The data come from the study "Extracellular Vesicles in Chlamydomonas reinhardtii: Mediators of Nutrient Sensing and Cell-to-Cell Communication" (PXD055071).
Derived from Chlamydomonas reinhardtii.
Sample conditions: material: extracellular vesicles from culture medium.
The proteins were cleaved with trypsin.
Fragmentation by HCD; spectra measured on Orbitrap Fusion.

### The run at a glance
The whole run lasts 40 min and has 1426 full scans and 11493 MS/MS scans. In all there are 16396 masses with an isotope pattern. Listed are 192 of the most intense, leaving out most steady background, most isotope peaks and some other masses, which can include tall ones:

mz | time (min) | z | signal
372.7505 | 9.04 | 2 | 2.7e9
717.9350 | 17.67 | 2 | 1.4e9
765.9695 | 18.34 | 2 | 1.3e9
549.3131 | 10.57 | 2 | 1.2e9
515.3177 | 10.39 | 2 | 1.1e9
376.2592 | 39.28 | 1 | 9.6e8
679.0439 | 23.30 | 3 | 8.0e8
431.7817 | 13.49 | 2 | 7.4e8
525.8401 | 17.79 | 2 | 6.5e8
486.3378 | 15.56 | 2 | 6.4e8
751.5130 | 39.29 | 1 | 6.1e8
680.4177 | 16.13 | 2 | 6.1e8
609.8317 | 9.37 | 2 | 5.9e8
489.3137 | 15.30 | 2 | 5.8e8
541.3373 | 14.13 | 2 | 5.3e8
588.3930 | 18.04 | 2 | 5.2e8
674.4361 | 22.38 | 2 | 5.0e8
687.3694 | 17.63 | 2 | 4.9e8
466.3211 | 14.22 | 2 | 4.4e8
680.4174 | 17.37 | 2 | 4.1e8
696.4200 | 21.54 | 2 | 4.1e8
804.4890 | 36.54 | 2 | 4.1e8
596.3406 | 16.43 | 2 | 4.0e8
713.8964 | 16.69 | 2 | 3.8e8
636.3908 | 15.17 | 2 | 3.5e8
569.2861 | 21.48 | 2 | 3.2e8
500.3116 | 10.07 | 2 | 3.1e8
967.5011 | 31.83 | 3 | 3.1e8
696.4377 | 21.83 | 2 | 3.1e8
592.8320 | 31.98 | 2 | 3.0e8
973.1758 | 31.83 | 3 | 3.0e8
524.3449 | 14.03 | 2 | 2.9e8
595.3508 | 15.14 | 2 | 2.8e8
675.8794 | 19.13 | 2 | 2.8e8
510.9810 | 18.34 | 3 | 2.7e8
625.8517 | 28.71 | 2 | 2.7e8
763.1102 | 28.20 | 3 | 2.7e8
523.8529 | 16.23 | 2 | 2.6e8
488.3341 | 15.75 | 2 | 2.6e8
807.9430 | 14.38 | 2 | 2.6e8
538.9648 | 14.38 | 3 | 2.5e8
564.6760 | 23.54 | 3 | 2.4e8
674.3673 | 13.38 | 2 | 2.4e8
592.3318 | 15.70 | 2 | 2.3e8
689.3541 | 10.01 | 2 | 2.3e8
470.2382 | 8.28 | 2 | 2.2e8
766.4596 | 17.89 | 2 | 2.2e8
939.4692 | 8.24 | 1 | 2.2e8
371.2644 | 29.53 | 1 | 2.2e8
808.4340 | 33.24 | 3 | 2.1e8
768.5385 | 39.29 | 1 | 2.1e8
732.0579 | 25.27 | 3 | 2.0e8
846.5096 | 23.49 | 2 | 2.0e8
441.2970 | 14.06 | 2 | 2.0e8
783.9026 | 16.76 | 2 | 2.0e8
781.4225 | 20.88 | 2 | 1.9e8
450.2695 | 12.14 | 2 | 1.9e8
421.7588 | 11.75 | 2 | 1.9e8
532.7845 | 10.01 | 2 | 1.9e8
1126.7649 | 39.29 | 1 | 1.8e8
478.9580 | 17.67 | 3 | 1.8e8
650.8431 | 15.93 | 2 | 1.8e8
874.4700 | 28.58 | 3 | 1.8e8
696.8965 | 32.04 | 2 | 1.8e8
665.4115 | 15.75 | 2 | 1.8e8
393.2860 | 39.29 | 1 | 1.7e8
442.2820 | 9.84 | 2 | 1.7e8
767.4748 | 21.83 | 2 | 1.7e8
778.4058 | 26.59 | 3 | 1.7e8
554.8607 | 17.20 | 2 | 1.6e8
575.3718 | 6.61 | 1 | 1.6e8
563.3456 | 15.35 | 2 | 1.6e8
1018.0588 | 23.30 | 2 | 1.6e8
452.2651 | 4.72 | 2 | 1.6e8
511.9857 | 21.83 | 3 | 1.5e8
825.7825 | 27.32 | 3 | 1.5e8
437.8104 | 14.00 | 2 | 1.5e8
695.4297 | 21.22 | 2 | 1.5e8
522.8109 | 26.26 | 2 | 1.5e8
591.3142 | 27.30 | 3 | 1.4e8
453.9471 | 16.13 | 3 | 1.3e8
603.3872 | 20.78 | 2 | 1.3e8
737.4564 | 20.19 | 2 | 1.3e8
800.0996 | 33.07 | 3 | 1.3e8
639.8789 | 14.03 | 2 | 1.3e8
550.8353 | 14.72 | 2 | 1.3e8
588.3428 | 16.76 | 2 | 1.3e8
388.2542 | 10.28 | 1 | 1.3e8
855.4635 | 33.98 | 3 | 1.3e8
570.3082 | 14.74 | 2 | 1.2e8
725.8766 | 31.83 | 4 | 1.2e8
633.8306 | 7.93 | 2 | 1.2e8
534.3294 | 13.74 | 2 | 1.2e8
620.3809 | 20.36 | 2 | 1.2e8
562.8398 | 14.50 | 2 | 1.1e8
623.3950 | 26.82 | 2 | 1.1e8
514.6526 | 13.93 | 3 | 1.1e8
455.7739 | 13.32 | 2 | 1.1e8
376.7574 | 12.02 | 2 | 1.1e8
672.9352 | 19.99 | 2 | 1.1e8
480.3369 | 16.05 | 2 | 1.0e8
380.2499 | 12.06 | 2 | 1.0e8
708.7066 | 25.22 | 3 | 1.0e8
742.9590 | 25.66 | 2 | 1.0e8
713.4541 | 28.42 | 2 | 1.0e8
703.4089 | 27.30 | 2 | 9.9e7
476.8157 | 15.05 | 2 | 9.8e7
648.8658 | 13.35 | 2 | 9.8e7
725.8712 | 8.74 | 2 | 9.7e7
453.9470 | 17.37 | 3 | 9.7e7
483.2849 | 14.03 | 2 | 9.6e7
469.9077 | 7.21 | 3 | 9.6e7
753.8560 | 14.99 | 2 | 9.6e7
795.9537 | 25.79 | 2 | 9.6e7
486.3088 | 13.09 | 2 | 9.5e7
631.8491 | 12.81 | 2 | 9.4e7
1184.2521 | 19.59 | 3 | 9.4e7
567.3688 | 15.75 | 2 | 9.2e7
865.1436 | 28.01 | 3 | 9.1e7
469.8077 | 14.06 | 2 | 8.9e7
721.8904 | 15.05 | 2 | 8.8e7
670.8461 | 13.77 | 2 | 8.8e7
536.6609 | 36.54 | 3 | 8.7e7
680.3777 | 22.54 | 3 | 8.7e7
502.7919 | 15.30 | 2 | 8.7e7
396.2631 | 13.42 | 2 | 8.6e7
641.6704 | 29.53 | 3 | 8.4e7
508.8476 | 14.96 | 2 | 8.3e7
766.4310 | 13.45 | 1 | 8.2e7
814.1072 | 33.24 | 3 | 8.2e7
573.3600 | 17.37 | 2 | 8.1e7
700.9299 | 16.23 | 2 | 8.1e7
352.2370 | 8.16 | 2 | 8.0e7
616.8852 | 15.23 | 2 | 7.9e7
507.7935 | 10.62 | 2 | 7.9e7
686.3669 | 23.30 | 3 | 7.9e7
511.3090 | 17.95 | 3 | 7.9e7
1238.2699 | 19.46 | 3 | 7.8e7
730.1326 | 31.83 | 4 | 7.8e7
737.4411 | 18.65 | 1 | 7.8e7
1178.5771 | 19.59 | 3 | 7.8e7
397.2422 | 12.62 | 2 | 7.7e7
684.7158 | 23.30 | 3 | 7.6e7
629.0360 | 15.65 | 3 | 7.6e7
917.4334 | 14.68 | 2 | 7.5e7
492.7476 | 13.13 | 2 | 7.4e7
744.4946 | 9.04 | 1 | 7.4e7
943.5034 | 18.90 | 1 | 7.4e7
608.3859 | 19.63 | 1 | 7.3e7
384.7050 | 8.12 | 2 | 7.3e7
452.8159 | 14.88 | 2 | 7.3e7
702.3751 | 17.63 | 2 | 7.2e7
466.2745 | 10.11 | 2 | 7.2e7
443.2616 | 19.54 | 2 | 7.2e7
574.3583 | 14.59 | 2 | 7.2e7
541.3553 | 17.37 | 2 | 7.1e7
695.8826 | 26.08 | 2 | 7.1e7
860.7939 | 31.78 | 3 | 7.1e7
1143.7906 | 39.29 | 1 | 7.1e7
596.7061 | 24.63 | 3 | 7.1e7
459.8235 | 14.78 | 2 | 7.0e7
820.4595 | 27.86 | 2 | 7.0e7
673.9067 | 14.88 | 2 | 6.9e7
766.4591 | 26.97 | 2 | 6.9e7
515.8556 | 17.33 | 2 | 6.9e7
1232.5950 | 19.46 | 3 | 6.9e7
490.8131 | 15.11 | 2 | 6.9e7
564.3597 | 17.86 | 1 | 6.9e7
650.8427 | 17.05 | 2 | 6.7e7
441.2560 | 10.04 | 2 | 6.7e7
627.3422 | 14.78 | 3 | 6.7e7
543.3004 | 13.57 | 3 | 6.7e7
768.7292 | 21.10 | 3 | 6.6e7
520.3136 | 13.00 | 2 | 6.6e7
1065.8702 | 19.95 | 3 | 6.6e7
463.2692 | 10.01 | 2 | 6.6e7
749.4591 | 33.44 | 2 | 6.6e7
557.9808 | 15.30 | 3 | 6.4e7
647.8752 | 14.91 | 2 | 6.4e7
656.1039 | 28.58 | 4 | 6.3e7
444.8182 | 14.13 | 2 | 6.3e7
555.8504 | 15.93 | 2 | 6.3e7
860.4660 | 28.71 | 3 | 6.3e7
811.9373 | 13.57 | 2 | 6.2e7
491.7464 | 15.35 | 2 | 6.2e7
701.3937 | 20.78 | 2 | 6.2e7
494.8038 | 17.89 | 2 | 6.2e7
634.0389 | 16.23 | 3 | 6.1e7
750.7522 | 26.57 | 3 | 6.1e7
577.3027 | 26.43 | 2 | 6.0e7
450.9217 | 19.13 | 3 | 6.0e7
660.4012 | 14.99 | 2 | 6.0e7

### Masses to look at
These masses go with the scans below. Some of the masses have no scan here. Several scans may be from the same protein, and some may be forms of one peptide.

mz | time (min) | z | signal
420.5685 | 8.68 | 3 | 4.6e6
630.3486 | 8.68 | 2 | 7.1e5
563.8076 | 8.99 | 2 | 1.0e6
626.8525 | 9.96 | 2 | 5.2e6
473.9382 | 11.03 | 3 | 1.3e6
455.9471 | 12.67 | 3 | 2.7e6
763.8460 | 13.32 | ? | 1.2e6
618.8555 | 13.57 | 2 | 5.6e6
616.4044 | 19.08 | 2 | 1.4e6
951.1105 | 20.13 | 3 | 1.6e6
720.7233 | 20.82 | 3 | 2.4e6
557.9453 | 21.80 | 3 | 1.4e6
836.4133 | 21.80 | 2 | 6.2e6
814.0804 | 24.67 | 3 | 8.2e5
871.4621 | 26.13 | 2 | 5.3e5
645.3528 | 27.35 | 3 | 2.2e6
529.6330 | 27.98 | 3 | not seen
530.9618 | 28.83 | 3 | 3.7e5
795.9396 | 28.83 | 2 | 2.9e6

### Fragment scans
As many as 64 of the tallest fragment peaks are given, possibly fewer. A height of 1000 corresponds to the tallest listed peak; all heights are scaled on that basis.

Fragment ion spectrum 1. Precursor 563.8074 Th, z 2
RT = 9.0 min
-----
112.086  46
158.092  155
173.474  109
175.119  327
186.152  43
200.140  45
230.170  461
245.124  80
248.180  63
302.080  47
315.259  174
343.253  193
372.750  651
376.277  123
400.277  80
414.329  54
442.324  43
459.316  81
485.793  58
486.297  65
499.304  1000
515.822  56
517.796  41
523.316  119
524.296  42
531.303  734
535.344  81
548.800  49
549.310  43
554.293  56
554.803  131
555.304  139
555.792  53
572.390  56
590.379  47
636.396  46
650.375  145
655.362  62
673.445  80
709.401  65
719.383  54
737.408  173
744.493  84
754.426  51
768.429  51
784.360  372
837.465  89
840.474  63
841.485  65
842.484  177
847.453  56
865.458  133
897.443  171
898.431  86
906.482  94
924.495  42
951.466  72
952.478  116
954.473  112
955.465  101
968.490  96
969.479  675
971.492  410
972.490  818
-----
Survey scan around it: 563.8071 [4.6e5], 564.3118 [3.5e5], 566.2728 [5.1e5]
Peak annotations: y1 (175.119) | y7 (784.360) | b1 (343.253) | b2 (400.277) | b4 (650.375) | b5 (737.408) | b6 (865.458) | b7 (952.478) | y1-NH3 (158.092) | y2-NH3 (245.124) | b5-H2O (719.383) | b6-H2O (847.453) | a1 (315.259) | a3 (535.344) | a6 (837.465) | a7 (924.495) | parent-H2O++ (554.803) | parent-NH3++ (555.304) | imm R-NH3 (112.086) | tag ion (230.170)
Rank 1: (tmt)-LGYSSQSR (confidence 80%)

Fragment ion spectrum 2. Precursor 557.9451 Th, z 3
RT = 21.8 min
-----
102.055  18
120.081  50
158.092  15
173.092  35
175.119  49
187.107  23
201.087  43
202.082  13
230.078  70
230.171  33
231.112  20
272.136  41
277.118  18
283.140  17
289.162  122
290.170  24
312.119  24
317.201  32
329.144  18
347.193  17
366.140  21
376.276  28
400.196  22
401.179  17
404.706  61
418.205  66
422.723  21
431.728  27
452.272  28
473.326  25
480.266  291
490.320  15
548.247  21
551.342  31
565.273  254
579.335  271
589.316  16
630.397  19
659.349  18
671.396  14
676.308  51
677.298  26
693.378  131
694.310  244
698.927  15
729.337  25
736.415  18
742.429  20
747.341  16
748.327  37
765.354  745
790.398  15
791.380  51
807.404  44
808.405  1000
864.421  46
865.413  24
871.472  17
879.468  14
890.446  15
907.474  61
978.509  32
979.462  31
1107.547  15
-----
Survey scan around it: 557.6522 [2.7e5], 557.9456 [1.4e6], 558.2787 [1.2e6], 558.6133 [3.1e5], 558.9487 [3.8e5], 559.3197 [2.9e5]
Peak annotations: y1 (175.119) | y2 (289.162) | y3 (418.205) | y4 (565.273) | y4++ (283.140) | y5 (694.310) | y6 (765.354) | y7 (864.421) | b1 (317.201) | b2 (480.266) | b3 (579.335) | b4 (693.378) | b5 (808.405) | b6 (907.474) | b7 (978.509) | b8 (1107.547) | y1-NH3 (158.092) | y2-NH3 (272.136) | y3-H2O (400.196) | y3-NH3 (401.179) | y4-NH3 (548.247) | y5-H2O (676.308) | y6-H2O (747.341) | y6-NH3 (748.327) | b5-H2O (790.398) | b5-NH3 (791.380) | b6-NH3 (890.446) | a2 (452.272) | a3 (551.342) | internal AE-CO (173.092) | internal AE (201.087) | internal ND-CO (202.082) | internal ND (230.078) | internal EF (277.118) | internal VND (329.144) | imm E (102.055) | imm F (120.081) | tag ion (230.171)
Rank 1: (tmt)-SYVNDVAEFENR (confidence 99%)

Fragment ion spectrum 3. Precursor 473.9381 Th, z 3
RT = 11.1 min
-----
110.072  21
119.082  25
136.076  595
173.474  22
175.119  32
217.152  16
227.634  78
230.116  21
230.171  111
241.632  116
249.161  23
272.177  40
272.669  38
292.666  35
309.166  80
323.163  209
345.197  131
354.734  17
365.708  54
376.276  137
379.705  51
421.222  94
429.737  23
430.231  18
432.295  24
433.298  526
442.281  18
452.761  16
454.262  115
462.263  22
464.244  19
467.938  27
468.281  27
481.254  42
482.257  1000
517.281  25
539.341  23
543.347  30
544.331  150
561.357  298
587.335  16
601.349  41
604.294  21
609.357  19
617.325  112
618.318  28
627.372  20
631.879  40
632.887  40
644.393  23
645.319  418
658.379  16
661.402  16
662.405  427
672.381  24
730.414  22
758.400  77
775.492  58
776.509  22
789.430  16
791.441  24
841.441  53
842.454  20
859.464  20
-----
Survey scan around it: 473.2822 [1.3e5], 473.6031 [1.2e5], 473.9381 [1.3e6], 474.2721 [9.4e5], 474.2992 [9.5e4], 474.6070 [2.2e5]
Peak annotations: y1 (376.276) | y2 (433.298) | y2++ (217.152) | y3 (561.357) | y4 (662.405) | y5 (775.492) | b1 (345.197) | b2 (482.257) | b2++ (241.632) | b3 (645.319) | b3++ (323.163) | b4 (758.400) | b4++ (379.705) | b5++ (430.231) | y3-H2O (543.347) | y3-NH3 (544.331) | y3-NH3++ (272.669) | y4-H2O (644.393) | b2-H2O (464.244) | b5-H2O (841.441) | b5-H2O++ (421.222) | a2 (454.262) | a3 (617.325) | a4 (730.414) | parent-H2O+++ (467.938) | internal TQ (230.116) | imm H (110.072) | imm Y (136.076) | tag ion (230.171)
Rank 1: (tmt)-DHYLTQGK(tmt) (confidence 99%)

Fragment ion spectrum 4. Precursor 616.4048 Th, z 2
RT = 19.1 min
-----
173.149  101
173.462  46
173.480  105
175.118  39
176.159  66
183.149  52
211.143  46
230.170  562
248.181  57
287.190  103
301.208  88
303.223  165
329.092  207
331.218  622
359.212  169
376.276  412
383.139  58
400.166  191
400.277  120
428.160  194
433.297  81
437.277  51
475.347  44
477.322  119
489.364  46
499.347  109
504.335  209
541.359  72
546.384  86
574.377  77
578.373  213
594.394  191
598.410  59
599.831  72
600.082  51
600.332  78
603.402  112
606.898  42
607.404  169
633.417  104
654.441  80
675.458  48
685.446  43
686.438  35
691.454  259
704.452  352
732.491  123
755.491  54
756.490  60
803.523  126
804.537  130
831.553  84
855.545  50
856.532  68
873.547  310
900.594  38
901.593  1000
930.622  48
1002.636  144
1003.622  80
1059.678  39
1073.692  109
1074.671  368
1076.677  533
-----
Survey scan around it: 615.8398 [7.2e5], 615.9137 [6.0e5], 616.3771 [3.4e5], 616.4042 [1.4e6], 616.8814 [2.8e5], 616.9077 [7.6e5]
Peak annotations: y1 (376.276) | y2 (477.322) | y3 (578.373) | y4 (691.454) | y5 (804.537) | y6 (901.593) | b1 (331.218) | b3 (541.359) | b4 (654.441) | b5 (755.491) | b6 (856.532) | a1 (303.223) | a2 (400.277) | parent-H2O++ (607.404) | tag ion (230.170)
Rank 1: (tmt)-TPILTTK(tmt) (confidence 90%)

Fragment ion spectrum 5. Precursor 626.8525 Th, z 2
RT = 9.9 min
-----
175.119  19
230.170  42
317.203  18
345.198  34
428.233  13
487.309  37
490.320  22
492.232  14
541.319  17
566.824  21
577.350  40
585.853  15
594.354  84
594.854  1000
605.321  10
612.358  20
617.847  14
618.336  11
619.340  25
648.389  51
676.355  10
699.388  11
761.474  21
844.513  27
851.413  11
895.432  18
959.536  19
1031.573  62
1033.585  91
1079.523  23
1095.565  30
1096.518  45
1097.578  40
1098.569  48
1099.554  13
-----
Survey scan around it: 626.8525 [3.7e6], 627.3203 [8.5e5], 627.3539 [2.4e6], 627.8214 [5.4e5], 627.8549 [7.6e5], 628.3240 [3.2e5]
Peak annotations: y3 (490.320) | y4 (577.350) | y5 (648.389) | y6 (761.474) | b1 (345.198) | b2 (492.232) | b3 (605.321) | b4 (676.355) | y7-CH4SO (844.513) | b2-CH4SO (428.233) | b3-CH4SO (541.319) | b4-CH4SO (612.358) | b5-CH4SO (699.388) | a1 (317.203) | parent-CH4SO++ (594.854) | parent-H2O++ (617.847) | parent-NH3++ (618.336) | tag ion (230.170)
Rank 1: (tmt)-DM(ox)IASGGK(tmt) (confidence 90%)

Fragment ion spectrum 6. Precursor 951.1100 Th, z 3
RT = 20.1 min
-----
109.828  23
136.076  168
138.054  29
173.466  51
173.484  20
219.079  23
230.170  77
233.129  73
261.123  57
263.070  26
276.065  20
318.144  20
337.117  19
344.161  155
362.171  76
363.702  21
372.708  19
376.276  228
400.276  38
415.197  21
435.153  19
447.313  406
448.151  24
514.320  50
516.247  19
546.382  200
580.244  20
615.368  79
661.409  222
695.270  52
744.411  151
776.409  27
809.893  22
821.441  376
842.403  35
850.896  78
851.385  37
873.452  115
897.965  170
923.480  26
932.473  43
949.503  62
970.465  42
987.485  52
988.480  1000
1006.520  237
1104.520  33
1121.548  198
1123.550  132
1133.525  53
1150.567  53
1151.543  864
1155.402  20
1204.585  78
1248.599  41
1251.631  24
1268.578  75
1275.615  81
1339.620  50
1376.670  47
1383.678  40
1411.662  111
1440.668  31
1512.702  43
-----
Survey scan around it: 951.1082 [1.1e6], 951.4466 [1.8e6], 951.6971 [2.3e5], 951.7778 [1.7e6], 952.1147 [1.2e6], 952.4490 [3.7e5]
Peak annotations: y1 (376.276) | y2 (447.313) | y3 (546.382) | y4 (661.409) | y5 (821.441) | y6 (949.503) | y7 (1006.520) | y8 (1121.548) | y9 (1268.578) | y10 (1339.620) | y11 (1440.668) | y13++ (850.896) | b2 (400.276) | b3 (514.320) | b4 (615.368) | b5 (744.411) | b6 (873.452) | b7 (988.480) | b8 (1151.543) | b9 (1248.599) | b10 (1411.662) | b11 (1512.702) | y6-NH3 (932.473) | y8-NH3 (1104.520) | y9-CH4SO (1204.585) | y10-CH4SO (1275.615) | y11-CH4SO (1376.670) | b7-H2O (970.465) | b8-H2O (1133.525) | a8 (1123.550) | internal AM(ox) (219.079) | internal YP-CO (233.129) | internal YP (261.123) | internal M(ox)D (263.070) | internal C(cam)D (276.065) | internal PYT-H2O (344.161) | internal PYT (362.171) | internal TAM(ox)D (435.153) | internal M(ox)DGQ (448.151) | internal PYTAM(ox) (580.244) | internal PYTAM(ox)D (695.270) | imm Y (136.076) | tag ion (230.170)
Rank 1: (tmt)-GINTEEDYPYTAM(ox)DGQC(cam)DVAK(tmt) (confidence 99%)

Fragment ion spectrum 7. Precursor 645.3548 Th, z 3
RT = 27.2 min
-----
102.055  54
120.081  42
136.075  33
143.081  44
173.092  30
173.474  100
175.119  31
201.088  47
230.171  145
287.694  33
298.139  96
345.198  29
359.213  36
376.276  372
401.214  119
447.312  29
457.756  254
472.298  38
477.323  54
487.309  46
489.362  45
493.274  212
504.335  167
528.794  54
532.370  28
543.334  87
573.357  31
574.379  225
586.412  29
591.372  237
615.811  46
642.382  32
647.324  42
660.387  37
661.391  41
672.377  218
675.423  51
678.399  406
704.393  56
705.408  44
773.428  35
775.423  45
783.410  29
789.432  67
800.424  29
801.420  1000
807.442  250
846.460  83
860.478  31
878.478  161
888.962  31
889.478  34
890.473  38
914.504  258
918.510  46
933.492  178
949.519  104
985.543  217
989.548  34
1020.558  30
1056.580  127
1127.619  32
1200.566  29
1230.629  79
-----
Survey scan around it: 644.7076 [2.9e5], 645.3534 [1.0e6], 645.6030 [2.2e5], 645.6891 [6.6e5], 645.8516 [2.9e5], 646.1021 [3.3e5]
Peak annotations: y1 (376.276) | y2 (504.335) | y3 (591.372) | y4 (678.399) | y5 (807.442) | y6 (878.478) | y7 (949.519) | y8 (1020.558) | b1 (359.213) | b2 (472.298) | b3 (543.334) | b4 (672.377) | b5 (801.420) | b6 (914.504) | b7 (985.543) | b8 (1056.580) | b9 (1127.619) | y2-NH3 (487.309) | y3-H2O (573.357) | y4-H2O (660.387) | y5-H2O (789.432) | b5-H2O (783.410) | a5 (773.428) | internal AA (143.081) | internal AE-CO (173.092) | internal AE (201.088) | imm E (102.055) | tag ion (230.171)
Rank 1: (tmt)-ELAEELAAAESSQK(tmt) (confidence 99%)

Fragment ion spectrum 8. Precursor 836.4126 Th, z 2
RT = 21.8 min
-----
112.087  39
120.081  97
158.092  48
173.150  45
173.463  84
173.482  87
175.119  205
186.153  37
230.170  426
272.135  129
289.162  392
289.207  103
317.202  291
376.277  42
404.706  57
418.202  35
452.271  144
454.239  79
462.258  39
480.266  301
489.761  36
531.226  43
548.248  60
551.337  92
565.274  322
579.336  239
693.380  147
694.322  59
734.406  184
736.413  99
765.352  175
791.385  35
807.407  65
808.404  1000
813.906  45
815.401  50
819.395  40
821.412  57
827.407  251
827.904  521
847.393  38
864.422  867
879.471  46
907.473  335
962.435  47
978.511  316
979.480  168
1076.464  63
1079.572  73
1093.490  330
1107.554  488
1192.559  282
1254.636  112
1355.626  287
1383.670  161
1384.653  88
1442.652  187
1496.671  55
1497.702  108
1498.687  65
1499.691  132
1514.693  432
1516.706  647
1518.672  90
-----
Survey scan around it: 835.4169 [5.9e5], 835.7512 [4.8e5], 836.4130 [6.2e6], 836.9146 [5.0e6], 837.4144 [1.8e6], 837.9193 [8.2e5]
The same neutral mass as scan 2, in a different charge state and at about the same time. Recurring here: scan 2's b8, y1, y2, y3, y4, y5, y6 and y7.
Peak annotations: y1 (175.119) | y2 (289.162) | y3 (418.202) | y4 (565.274) | y5 (694.322) | y6 (765.352) | y7 (864.422) | y9 (1093.490) | y10 (1192.559) | y11 (1355.626) | b1 (317.202) | b2 (480.266) | b3 (579.336) | b4 (693.380) | b5 (808.404) | b6 (907.473) | b7 (978.511) | b8 (1107.554) | b10 (1383.670) | b11 (1497.702) | y1-NH3 (158.092) | y2-NH3 (272.135) | y4-NH3 (548.248) | y7-NH3 (847.393) | y9-NH3 (1076.464) | b2-H2O (462.258) | b5-NH3 (791.385) | a1 (289.207) | a2 (452.271) | a3 (551.337) | parent-H2O++ (827.407) | parent-NH3++ (827.904) | imm R-NH3 (112.087) | imm F (120.081) | tag ion (230.170)
Rank 1: (tmt)-SYVNDVAEFENR (confidence 99%)

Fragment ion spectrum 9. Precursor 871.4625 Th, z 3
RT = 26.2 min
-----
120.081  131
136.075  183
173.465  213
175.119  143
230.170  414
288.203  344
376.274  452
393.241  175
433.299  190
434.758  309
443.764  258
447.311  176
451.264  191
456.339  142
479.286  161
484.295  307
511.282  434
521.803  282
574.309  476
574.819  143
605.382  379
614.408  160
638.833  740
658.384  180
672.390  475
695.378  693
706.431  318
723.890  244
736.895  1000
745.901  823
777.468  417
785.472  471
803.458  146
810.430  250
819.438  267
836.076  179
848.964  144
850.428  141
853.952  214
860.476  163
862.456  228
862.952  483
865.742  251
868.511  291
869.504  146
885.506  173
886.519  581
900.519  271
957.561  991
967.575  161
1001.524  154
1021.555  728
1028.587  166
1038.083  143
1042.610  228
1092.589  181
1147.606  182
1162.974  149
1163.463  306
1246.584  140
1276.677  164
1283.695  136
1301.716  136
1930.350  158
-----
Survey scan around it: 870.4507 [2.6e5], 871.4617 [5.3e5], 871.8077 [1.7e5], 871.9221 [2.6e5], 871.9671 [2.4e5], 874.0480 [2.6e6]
Peak annotations: no ion series assigned
Rank 1: not identified

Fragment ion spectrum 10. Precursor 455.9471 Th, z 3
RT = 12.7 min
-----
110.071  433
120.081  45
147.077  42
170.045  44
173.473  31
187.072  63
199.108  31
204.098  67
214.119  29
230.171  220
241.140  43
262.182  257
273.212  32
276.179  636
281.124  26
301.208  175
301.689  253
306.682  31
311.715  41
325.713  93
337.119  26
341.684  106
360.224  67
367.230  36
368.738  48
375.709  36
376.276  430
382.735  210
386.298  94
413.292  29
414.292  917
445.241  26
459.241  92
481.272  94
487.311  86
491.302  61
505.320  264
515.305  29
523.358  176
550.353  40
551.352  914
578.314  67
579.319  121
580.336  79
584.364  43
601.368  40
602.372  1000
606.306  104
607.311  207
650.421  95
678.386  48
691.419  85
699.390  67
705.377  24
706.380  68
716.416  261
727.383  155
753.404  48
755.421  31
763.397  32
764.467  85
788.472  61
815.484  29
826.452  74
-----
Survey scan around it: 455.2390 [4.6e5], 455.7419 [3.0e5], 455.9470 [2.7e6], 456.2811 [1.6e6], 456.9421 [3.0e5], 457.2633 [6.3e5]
Peak annotations: y1 (376.276) | y2 (505.320) | y3 (602.372) | y3++ (301.689) | y4 (716.416) | y5 (815.484) | b1 (301.208) | b2 (414.292) | b3 (551.352) | b3++ (276.179) | b4 (650.421) | b4++ (325.713) | b5 (764.467) | b5++ (382.735) | y2-H2O (487.311) | y3-H2O (584.364) | y4-NH3 (699.390) | a1 (273.212) | a2 (386.298) | a3 (523.358) | internal VN (214.119) | imm H (110.071) | tag ion (230.171)
Rank 1: (tmt)-ALHVNPEK(tmt) (confidence 99%)

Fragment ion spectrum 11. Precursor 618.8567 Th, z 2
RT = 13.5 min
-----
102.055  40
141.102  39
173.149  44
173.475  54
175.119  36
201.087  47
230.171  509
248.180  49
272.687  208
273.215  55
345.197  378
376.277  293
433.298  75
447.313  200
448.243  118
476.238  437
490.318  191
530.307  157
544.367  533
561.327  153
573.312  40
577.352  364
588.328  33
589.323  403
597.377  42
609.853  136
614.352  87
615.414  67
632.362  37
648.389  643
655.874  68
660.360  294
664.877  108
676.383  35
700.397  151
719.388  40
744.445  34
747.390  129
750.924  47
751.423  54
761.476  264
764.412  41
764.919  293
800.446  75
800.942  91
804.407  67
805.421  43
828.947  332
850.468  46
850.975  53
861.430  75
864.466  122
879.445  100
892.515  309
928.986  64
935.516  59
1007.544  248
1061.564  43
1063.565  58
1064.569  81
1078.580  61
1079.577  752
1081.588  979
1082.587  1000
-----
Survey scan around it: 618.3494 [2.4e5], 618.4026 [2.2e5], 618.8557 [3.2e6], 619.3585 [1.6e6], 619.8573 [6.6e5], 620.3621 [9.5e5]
Compared with scan 5, the neutral mass is about 15.99 Da lighter. The peaks in common include scan 5's b1, y3, y4, y5 and y6. Shifted by that mass: that scan's b2 to 476.238, b3 to 589.323, b4 to 660.360.
Peak annotations: y1 (376.277) | y2 (433.298) | y3 (490.318) | y4 (577.352) | y5 (648.389) | y6 (761.476) | y7 (892.515) | b1 (345.197) | b2 (476.238) | b3 (589.323) | b4 (660.360) | b5 (747.390) | b6 (804.407) | b7 (861.430) | y6-NH3 (744.445) | a2 (448.243) | a3 (561.327) | a4 (632.362) | parent-H2O++ (609.853) | tag ion (230.171)
Rank 1: (tmt)-DMIASGGK(tmt) (confidence 99%)

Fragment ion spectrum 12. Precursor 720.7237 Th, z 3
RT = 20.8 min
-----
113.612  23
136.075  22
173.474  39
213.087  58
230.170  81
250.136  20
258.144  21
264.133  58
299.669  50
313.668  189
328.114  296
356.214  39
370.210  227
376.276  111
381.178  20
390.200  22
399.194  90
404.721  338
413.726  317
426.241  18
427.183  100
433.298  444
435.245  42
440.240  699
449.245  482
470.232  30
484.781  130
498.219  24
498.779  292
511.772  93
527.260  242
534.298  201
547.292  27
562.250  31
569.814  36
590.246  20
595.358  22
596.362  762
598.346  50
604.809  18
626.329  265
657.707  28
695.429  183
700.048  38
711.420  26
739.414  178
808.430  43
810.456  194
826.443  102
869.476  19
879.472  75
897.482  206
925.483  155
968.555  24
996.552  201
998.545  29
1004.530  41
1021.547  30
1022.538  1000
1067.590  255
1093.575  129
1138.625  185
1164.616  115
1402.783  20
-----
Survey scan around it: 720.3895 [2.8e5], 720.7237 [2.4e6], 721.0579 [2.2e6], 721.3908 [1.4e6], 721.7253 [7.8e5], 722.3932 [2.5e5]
Peak annotations: y1 (376.276) | y2 (433.298) | y3 (596.362) | y4 (695.429) | y5 (810.456) | y6 (925.483) | y7 (1022.538) | y7++ (511.772) | y8 (1093.575) | y8++ (547.292) | y9 (1164.616) | b1 (390.200) | b2 (527.260) | b2++ (264.133) | b3 (626.329) | b3++ (313.668) | b4 (739.414) | b4++ (370.210) | b5 (826.443) | b5++ (413.726) | b6 (897.482) | b6++ (449.245) | b7 (996.552) | b7++ (498.779) | b8 (1067.590) | b8++ (534.298) | b9 (1138.625) | b9++ (569.814) | y7-H2O (1004.530) | b5-H2O (808.430) | b5-H2O++ (404.721) | b6-H2O (879.472) | b6-H2O++ (440.240) | a4 (711.420) | a7 (968.555) | internal PD (213.087) | internal SAV (258.144) | internal PDD (328.114) | internal PDDV (427.183) | internal PDDVY (590.246) | imm Y (136.075) | tag ion (230.170)
Rank 1: (tmt)-C(cam)HVISAVAAPDDVYGK(tmt) (confidence 99%)

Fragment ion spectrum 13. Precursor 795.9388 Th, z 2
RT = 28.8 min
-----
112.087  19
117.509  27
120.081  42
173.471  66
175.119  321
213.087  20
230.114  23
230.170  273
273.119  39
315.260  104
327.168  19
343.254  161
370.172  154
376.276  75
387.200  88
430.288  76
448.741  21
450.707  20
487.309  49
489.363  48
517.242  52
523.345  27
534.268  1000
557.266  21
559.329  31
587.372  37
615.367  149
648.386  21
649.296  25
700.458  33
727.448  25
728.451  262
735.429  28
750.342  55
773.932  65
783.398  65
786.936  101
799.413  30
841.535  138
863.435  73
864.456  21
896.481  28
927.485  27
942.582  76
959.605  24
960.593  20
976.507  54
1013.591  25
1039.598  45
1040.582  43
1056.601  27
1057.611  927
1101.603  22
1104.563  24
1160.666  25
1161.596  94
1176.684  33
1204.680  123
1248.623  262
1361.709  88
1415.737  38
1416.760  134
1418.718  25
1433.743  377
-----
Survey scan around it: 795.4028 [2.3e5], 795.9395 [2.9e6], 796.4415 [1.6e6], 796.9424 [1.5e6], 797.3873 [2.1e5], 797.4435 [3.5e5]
Peak annotations: y1 (175.119) | y3 (387.200) | y4 (534.268) | y5 (649.296) | y6 (750.342) | y7 (863.435) | y8 (976.507) | y9 (1104.563) | y10 (1161.596) | y11 (1248.623) | b1 (343.254) | b2 (430.288) | b3 (487.309) | b4 (615.367) | b5 (728.451) | b6 (841.535) | b7 (942.582) | b8 (1057.611) | b9 (1204.680) | b11 (1416.760) | y2-NH3 (273.119) | y3-NH3 (370.172) | y4-NH3 (517.242) | b8-H2O (1039.598) | b8-NH3 (1040.582) | a1 (315.260) | a4 (587.372) | a5 (700.458) | a9 (1176.684) | parent-H2O++ (786.936) | internal PD (213.087) | imm R-NH3 (112.087) | imm F (120.081) | tag ion (230.170)
Rank 1: (tmt)-LSGQLLTDFPDR (confidence 99%)

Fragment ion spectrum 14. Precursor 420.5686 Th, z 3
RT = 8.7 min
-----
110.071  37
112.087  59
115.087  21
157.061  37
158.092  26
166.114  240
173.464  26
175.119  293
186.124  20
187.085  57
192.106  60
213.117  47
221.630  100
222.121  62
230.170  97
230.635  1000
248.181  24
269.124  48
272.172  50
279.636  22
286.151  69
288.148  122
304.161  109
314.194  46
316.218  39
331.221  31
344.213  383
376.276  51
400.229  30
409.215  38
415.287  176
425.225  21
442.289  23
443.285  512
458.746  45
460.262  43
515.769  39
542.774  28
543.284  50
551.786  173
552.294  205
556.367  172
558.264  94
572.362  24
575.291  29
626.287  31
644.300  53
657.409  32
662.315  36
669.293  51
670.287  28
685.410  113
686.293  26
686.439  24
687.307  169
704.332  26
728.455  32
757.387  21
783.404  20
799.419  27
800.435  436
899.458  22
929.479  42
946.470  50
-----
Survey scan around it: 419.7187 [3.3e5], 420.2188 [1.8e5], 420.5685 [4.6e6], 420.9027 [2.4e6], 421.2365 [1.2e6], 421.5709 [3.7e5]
Peak annotations: y1 (175.119) | y2 (331.221) | y2++ (166.114) | y3 (460.262) | y3++ (230.635) | y4 (575.291) | y4++ (288.148) | y5 (704.332) | y6++ (409.215) | y7++ (458.746) | b1 (344.213) | b2 (443.285) | b3 (556.367) | b4 (685.410) | b5 (800.435) | b6 (929.479) | y1-NH3 (158.092) | y2-NH3 (314.194) | y3-H2O++ (221.630) | y3-NH3++ (222.121) | y4-NH3 (558.264) | y4-NH3++ (279.636) | y5-NH3 (687.307) | y7-NH3 (899.458) | b5-NH3 (783.404) | a1 (316.218) | a2 (415.287) | internal ER (286.151) | imm R-NH3 (112.087) | tag ion (230.170)
Rank 1: (tmt)-NVLEDERR (confidence 99%)

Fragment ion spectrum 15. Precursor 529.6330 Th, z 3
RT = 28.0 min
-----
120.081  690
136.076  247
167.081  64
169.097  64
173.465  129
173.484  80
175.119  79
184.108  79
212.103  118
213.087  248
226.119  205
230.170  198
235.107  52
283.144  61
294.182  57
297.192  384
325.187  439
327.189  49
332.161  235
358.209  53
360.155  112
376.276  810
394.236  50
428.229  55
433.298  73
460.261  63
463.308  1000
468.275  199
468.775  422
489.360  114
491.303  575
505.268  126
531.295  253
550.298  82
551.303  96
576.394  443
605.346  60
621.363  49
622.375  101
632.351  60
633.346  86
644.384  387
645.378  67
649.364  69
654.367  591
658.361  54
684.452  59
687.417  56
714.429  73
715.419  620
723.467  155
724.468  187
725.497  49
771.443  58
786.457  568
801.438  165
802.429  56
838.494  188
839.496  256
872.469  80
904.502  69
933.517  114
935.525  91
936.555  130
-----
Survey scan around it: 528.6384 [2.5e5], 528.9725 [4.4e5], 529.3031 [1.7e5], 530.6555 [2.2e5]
Peak annotations: y1 (376.276) | y2 (491.303) | y3 (654.367) | y4 (801.438) | y5 (872.469) | b2 (460.261) | b3 (531.295) | b4 (644.384) | b5 (715.419) | b6 (786.457) | b7 (933.517) | y5-NH3++ (428.229) | imm F (120.081) | imm Y (136.076) | tag ion (230.170)
Rank 1: (tmt)-ETALAAFYDK(tmt) (confidence 99%)

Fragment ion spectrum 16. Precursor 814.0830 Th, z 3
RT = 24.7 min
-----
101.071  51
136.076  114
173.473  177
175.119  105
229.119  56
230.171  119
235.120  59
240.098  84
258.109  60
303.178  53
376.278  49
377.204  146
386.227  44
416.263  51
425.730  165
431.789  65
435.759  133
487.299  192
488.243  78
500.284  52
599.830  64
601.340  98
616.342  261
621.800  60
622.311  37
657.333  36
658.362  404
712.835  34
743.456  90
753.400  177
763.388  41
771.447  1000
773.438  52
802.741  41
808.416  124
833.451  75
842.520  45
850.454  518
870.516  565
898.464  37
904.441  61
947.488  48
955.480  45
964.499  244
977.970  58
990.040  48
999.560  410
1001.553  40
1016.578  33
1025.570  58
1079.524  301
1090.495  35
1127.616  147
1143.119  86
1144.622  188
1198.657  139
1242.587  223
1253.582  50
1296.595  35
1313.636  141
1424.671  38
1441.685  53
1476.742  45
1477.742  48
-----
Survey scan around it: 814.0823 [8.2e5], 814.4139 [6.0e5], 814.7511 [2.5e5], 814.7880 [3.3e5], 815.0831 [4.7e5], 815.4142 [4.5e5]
Peak annotations: y1 (175.119) | y2 (303.178) | y3 (416.263) | y4 (487.299) | y5 (616.342) | y6 (753.400) | y6++ (377.204) | y7 (850.454) | y7++ (425.730) | y8 (964.499) | y9 (1079.524) | y10 (1242.587) | y10++ (621.800) | y11 (1313.636) | y12 (1441.685) | b3 (601.340) | b4 (658.362) | b5 (771.447) | b6 (870.516) | b7 (999.560) | b8 (1127.616) | b9 (1198.657) | b11 (1476.742) | y11-NH3 (1296.595) | y12-NH3++ (712.835) | b14-NH3++ (904.441) | a5 (743.456) | a6 (842.520) | internal VE (229.119) | internal PH (235.120) | internal EQ-H2O (240.098) | internal EQ (258.109) | imm Q (101.071) | imm Y (136.076) | tag ion (230.171) | b11 isotope (1477.742)
Rank 1: (tmt)-EELGLVEQAYDNPHEALQR (confidence 99%)

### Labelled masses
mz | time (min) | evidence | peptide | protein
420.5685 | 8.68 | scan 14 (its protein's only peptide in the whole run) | (tmt)-NVLEDERR | BZIP domain-containing protein (A0A2K3DAD2) (rests on one peptide)
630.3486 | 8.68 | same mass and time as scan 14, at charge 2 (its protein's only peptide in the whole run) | (tmt)-NVLEDERR | BZIP domain-containing protein (A0A2K3DAD2) (rests on one peptide)
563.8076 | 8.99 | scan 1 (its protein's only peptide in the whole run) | (tmt)-LGYSSQSR (uncertain) | Meckelin (A0A2K3D0R2), if the peptide is right (rests on one peptide)
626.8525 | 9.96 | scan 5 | (tmt)-DM(ox)IASGGK(tmt) | adenylate kinase (A0A2K3E6L7)
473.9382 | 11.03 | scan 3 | (tmt)-DHYLTQGK(tmt) | adenylate kinase (A0A2K3E6L7)
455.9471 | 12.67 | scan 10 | (tmt)-ALHVNPEK(tmt) | MPN domain-containing protein (A0A2K3E5Q8)
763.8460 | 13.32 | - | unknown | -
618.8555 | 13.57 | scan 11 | (tmt)-DMIASGGK(tmt) | adenylate kinase (A0A2K3E6L7)
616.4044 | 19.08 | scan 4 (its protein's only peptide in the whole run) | (tmt)-TPILTTK(tmt) | ODA6 (rests on one peptide)
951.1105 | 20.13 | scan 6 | (tmt)-GINTEEDYPYTAM(ox)DGQC(cam)DVAK(tmt) | Uncharacterized protein (A0A2K3DFE4)
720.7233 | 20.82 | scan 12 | (tmt)-C(cam)HVISAVAAPDDVYGK(tmt) | adenylate kinase (A0A2K3E6L7)
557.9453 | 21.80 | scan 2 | (tmt)-SYVNDVAEFENR | Uncharacterized protein (A0A2K3DFE4)
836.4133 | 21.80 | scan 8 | (tmt)-SYVNDVAEFENR | Uncharacterized protein (A0A2K3DFE4)
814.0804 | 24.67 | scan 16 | (tmt)-EELGLVEQAYDNPHEALQR | MPN domain-containing protein (A0A2K3E5Q8)
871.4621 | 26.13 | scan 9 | unknown | -
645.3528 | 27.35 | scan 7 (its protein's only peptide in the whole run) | (tmt)-ELAEELAAAESSQK(tmt) | Coenzyme Q-binding protein COQ10 START domain-containing protein (A0A2K3DEZ2) (rests on one peptide)
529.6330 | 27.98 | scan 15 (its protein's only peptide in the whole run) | (tmt)-ETALAAFYDK(tmt) | Uncharacterized protein (A0A2K3DTW7) (rests on one peptide)
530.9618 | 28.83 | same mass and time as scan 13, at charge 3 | (tmt)-LSGQLLTDFPDR | MPN domain-containing protein (A0A2K3E5Q8)
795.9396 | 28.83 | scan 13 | (tmt)-LSGQLLTDFPDR | MPN domain-containing protein (A0A2K3E5Q8)

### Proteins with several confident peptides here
- Scans 2, 6 and 8: 2 peptides of Uncharacterized protein (CHLRE_09g407700v5, A0A2K3DFE4). These scans cover residues 55-66 and 214-234 of its 501 residues.
- Scans 3, 5, 11 and 12: 3 peptides of adenylate kinase (CHLRE_01g029750v5, A0A2K3E6L7). These scans cover residues 132-139 and 213-236 of its 1747 residues.
- Scans 10, 13 and 16: 3 peptides of MPN domain-containing protein (CHLRE_01g016050v5, A0A2K3E5Q8). These scans cover residues 299-310, 926-944 and 2006-2013 of its 2398 residues.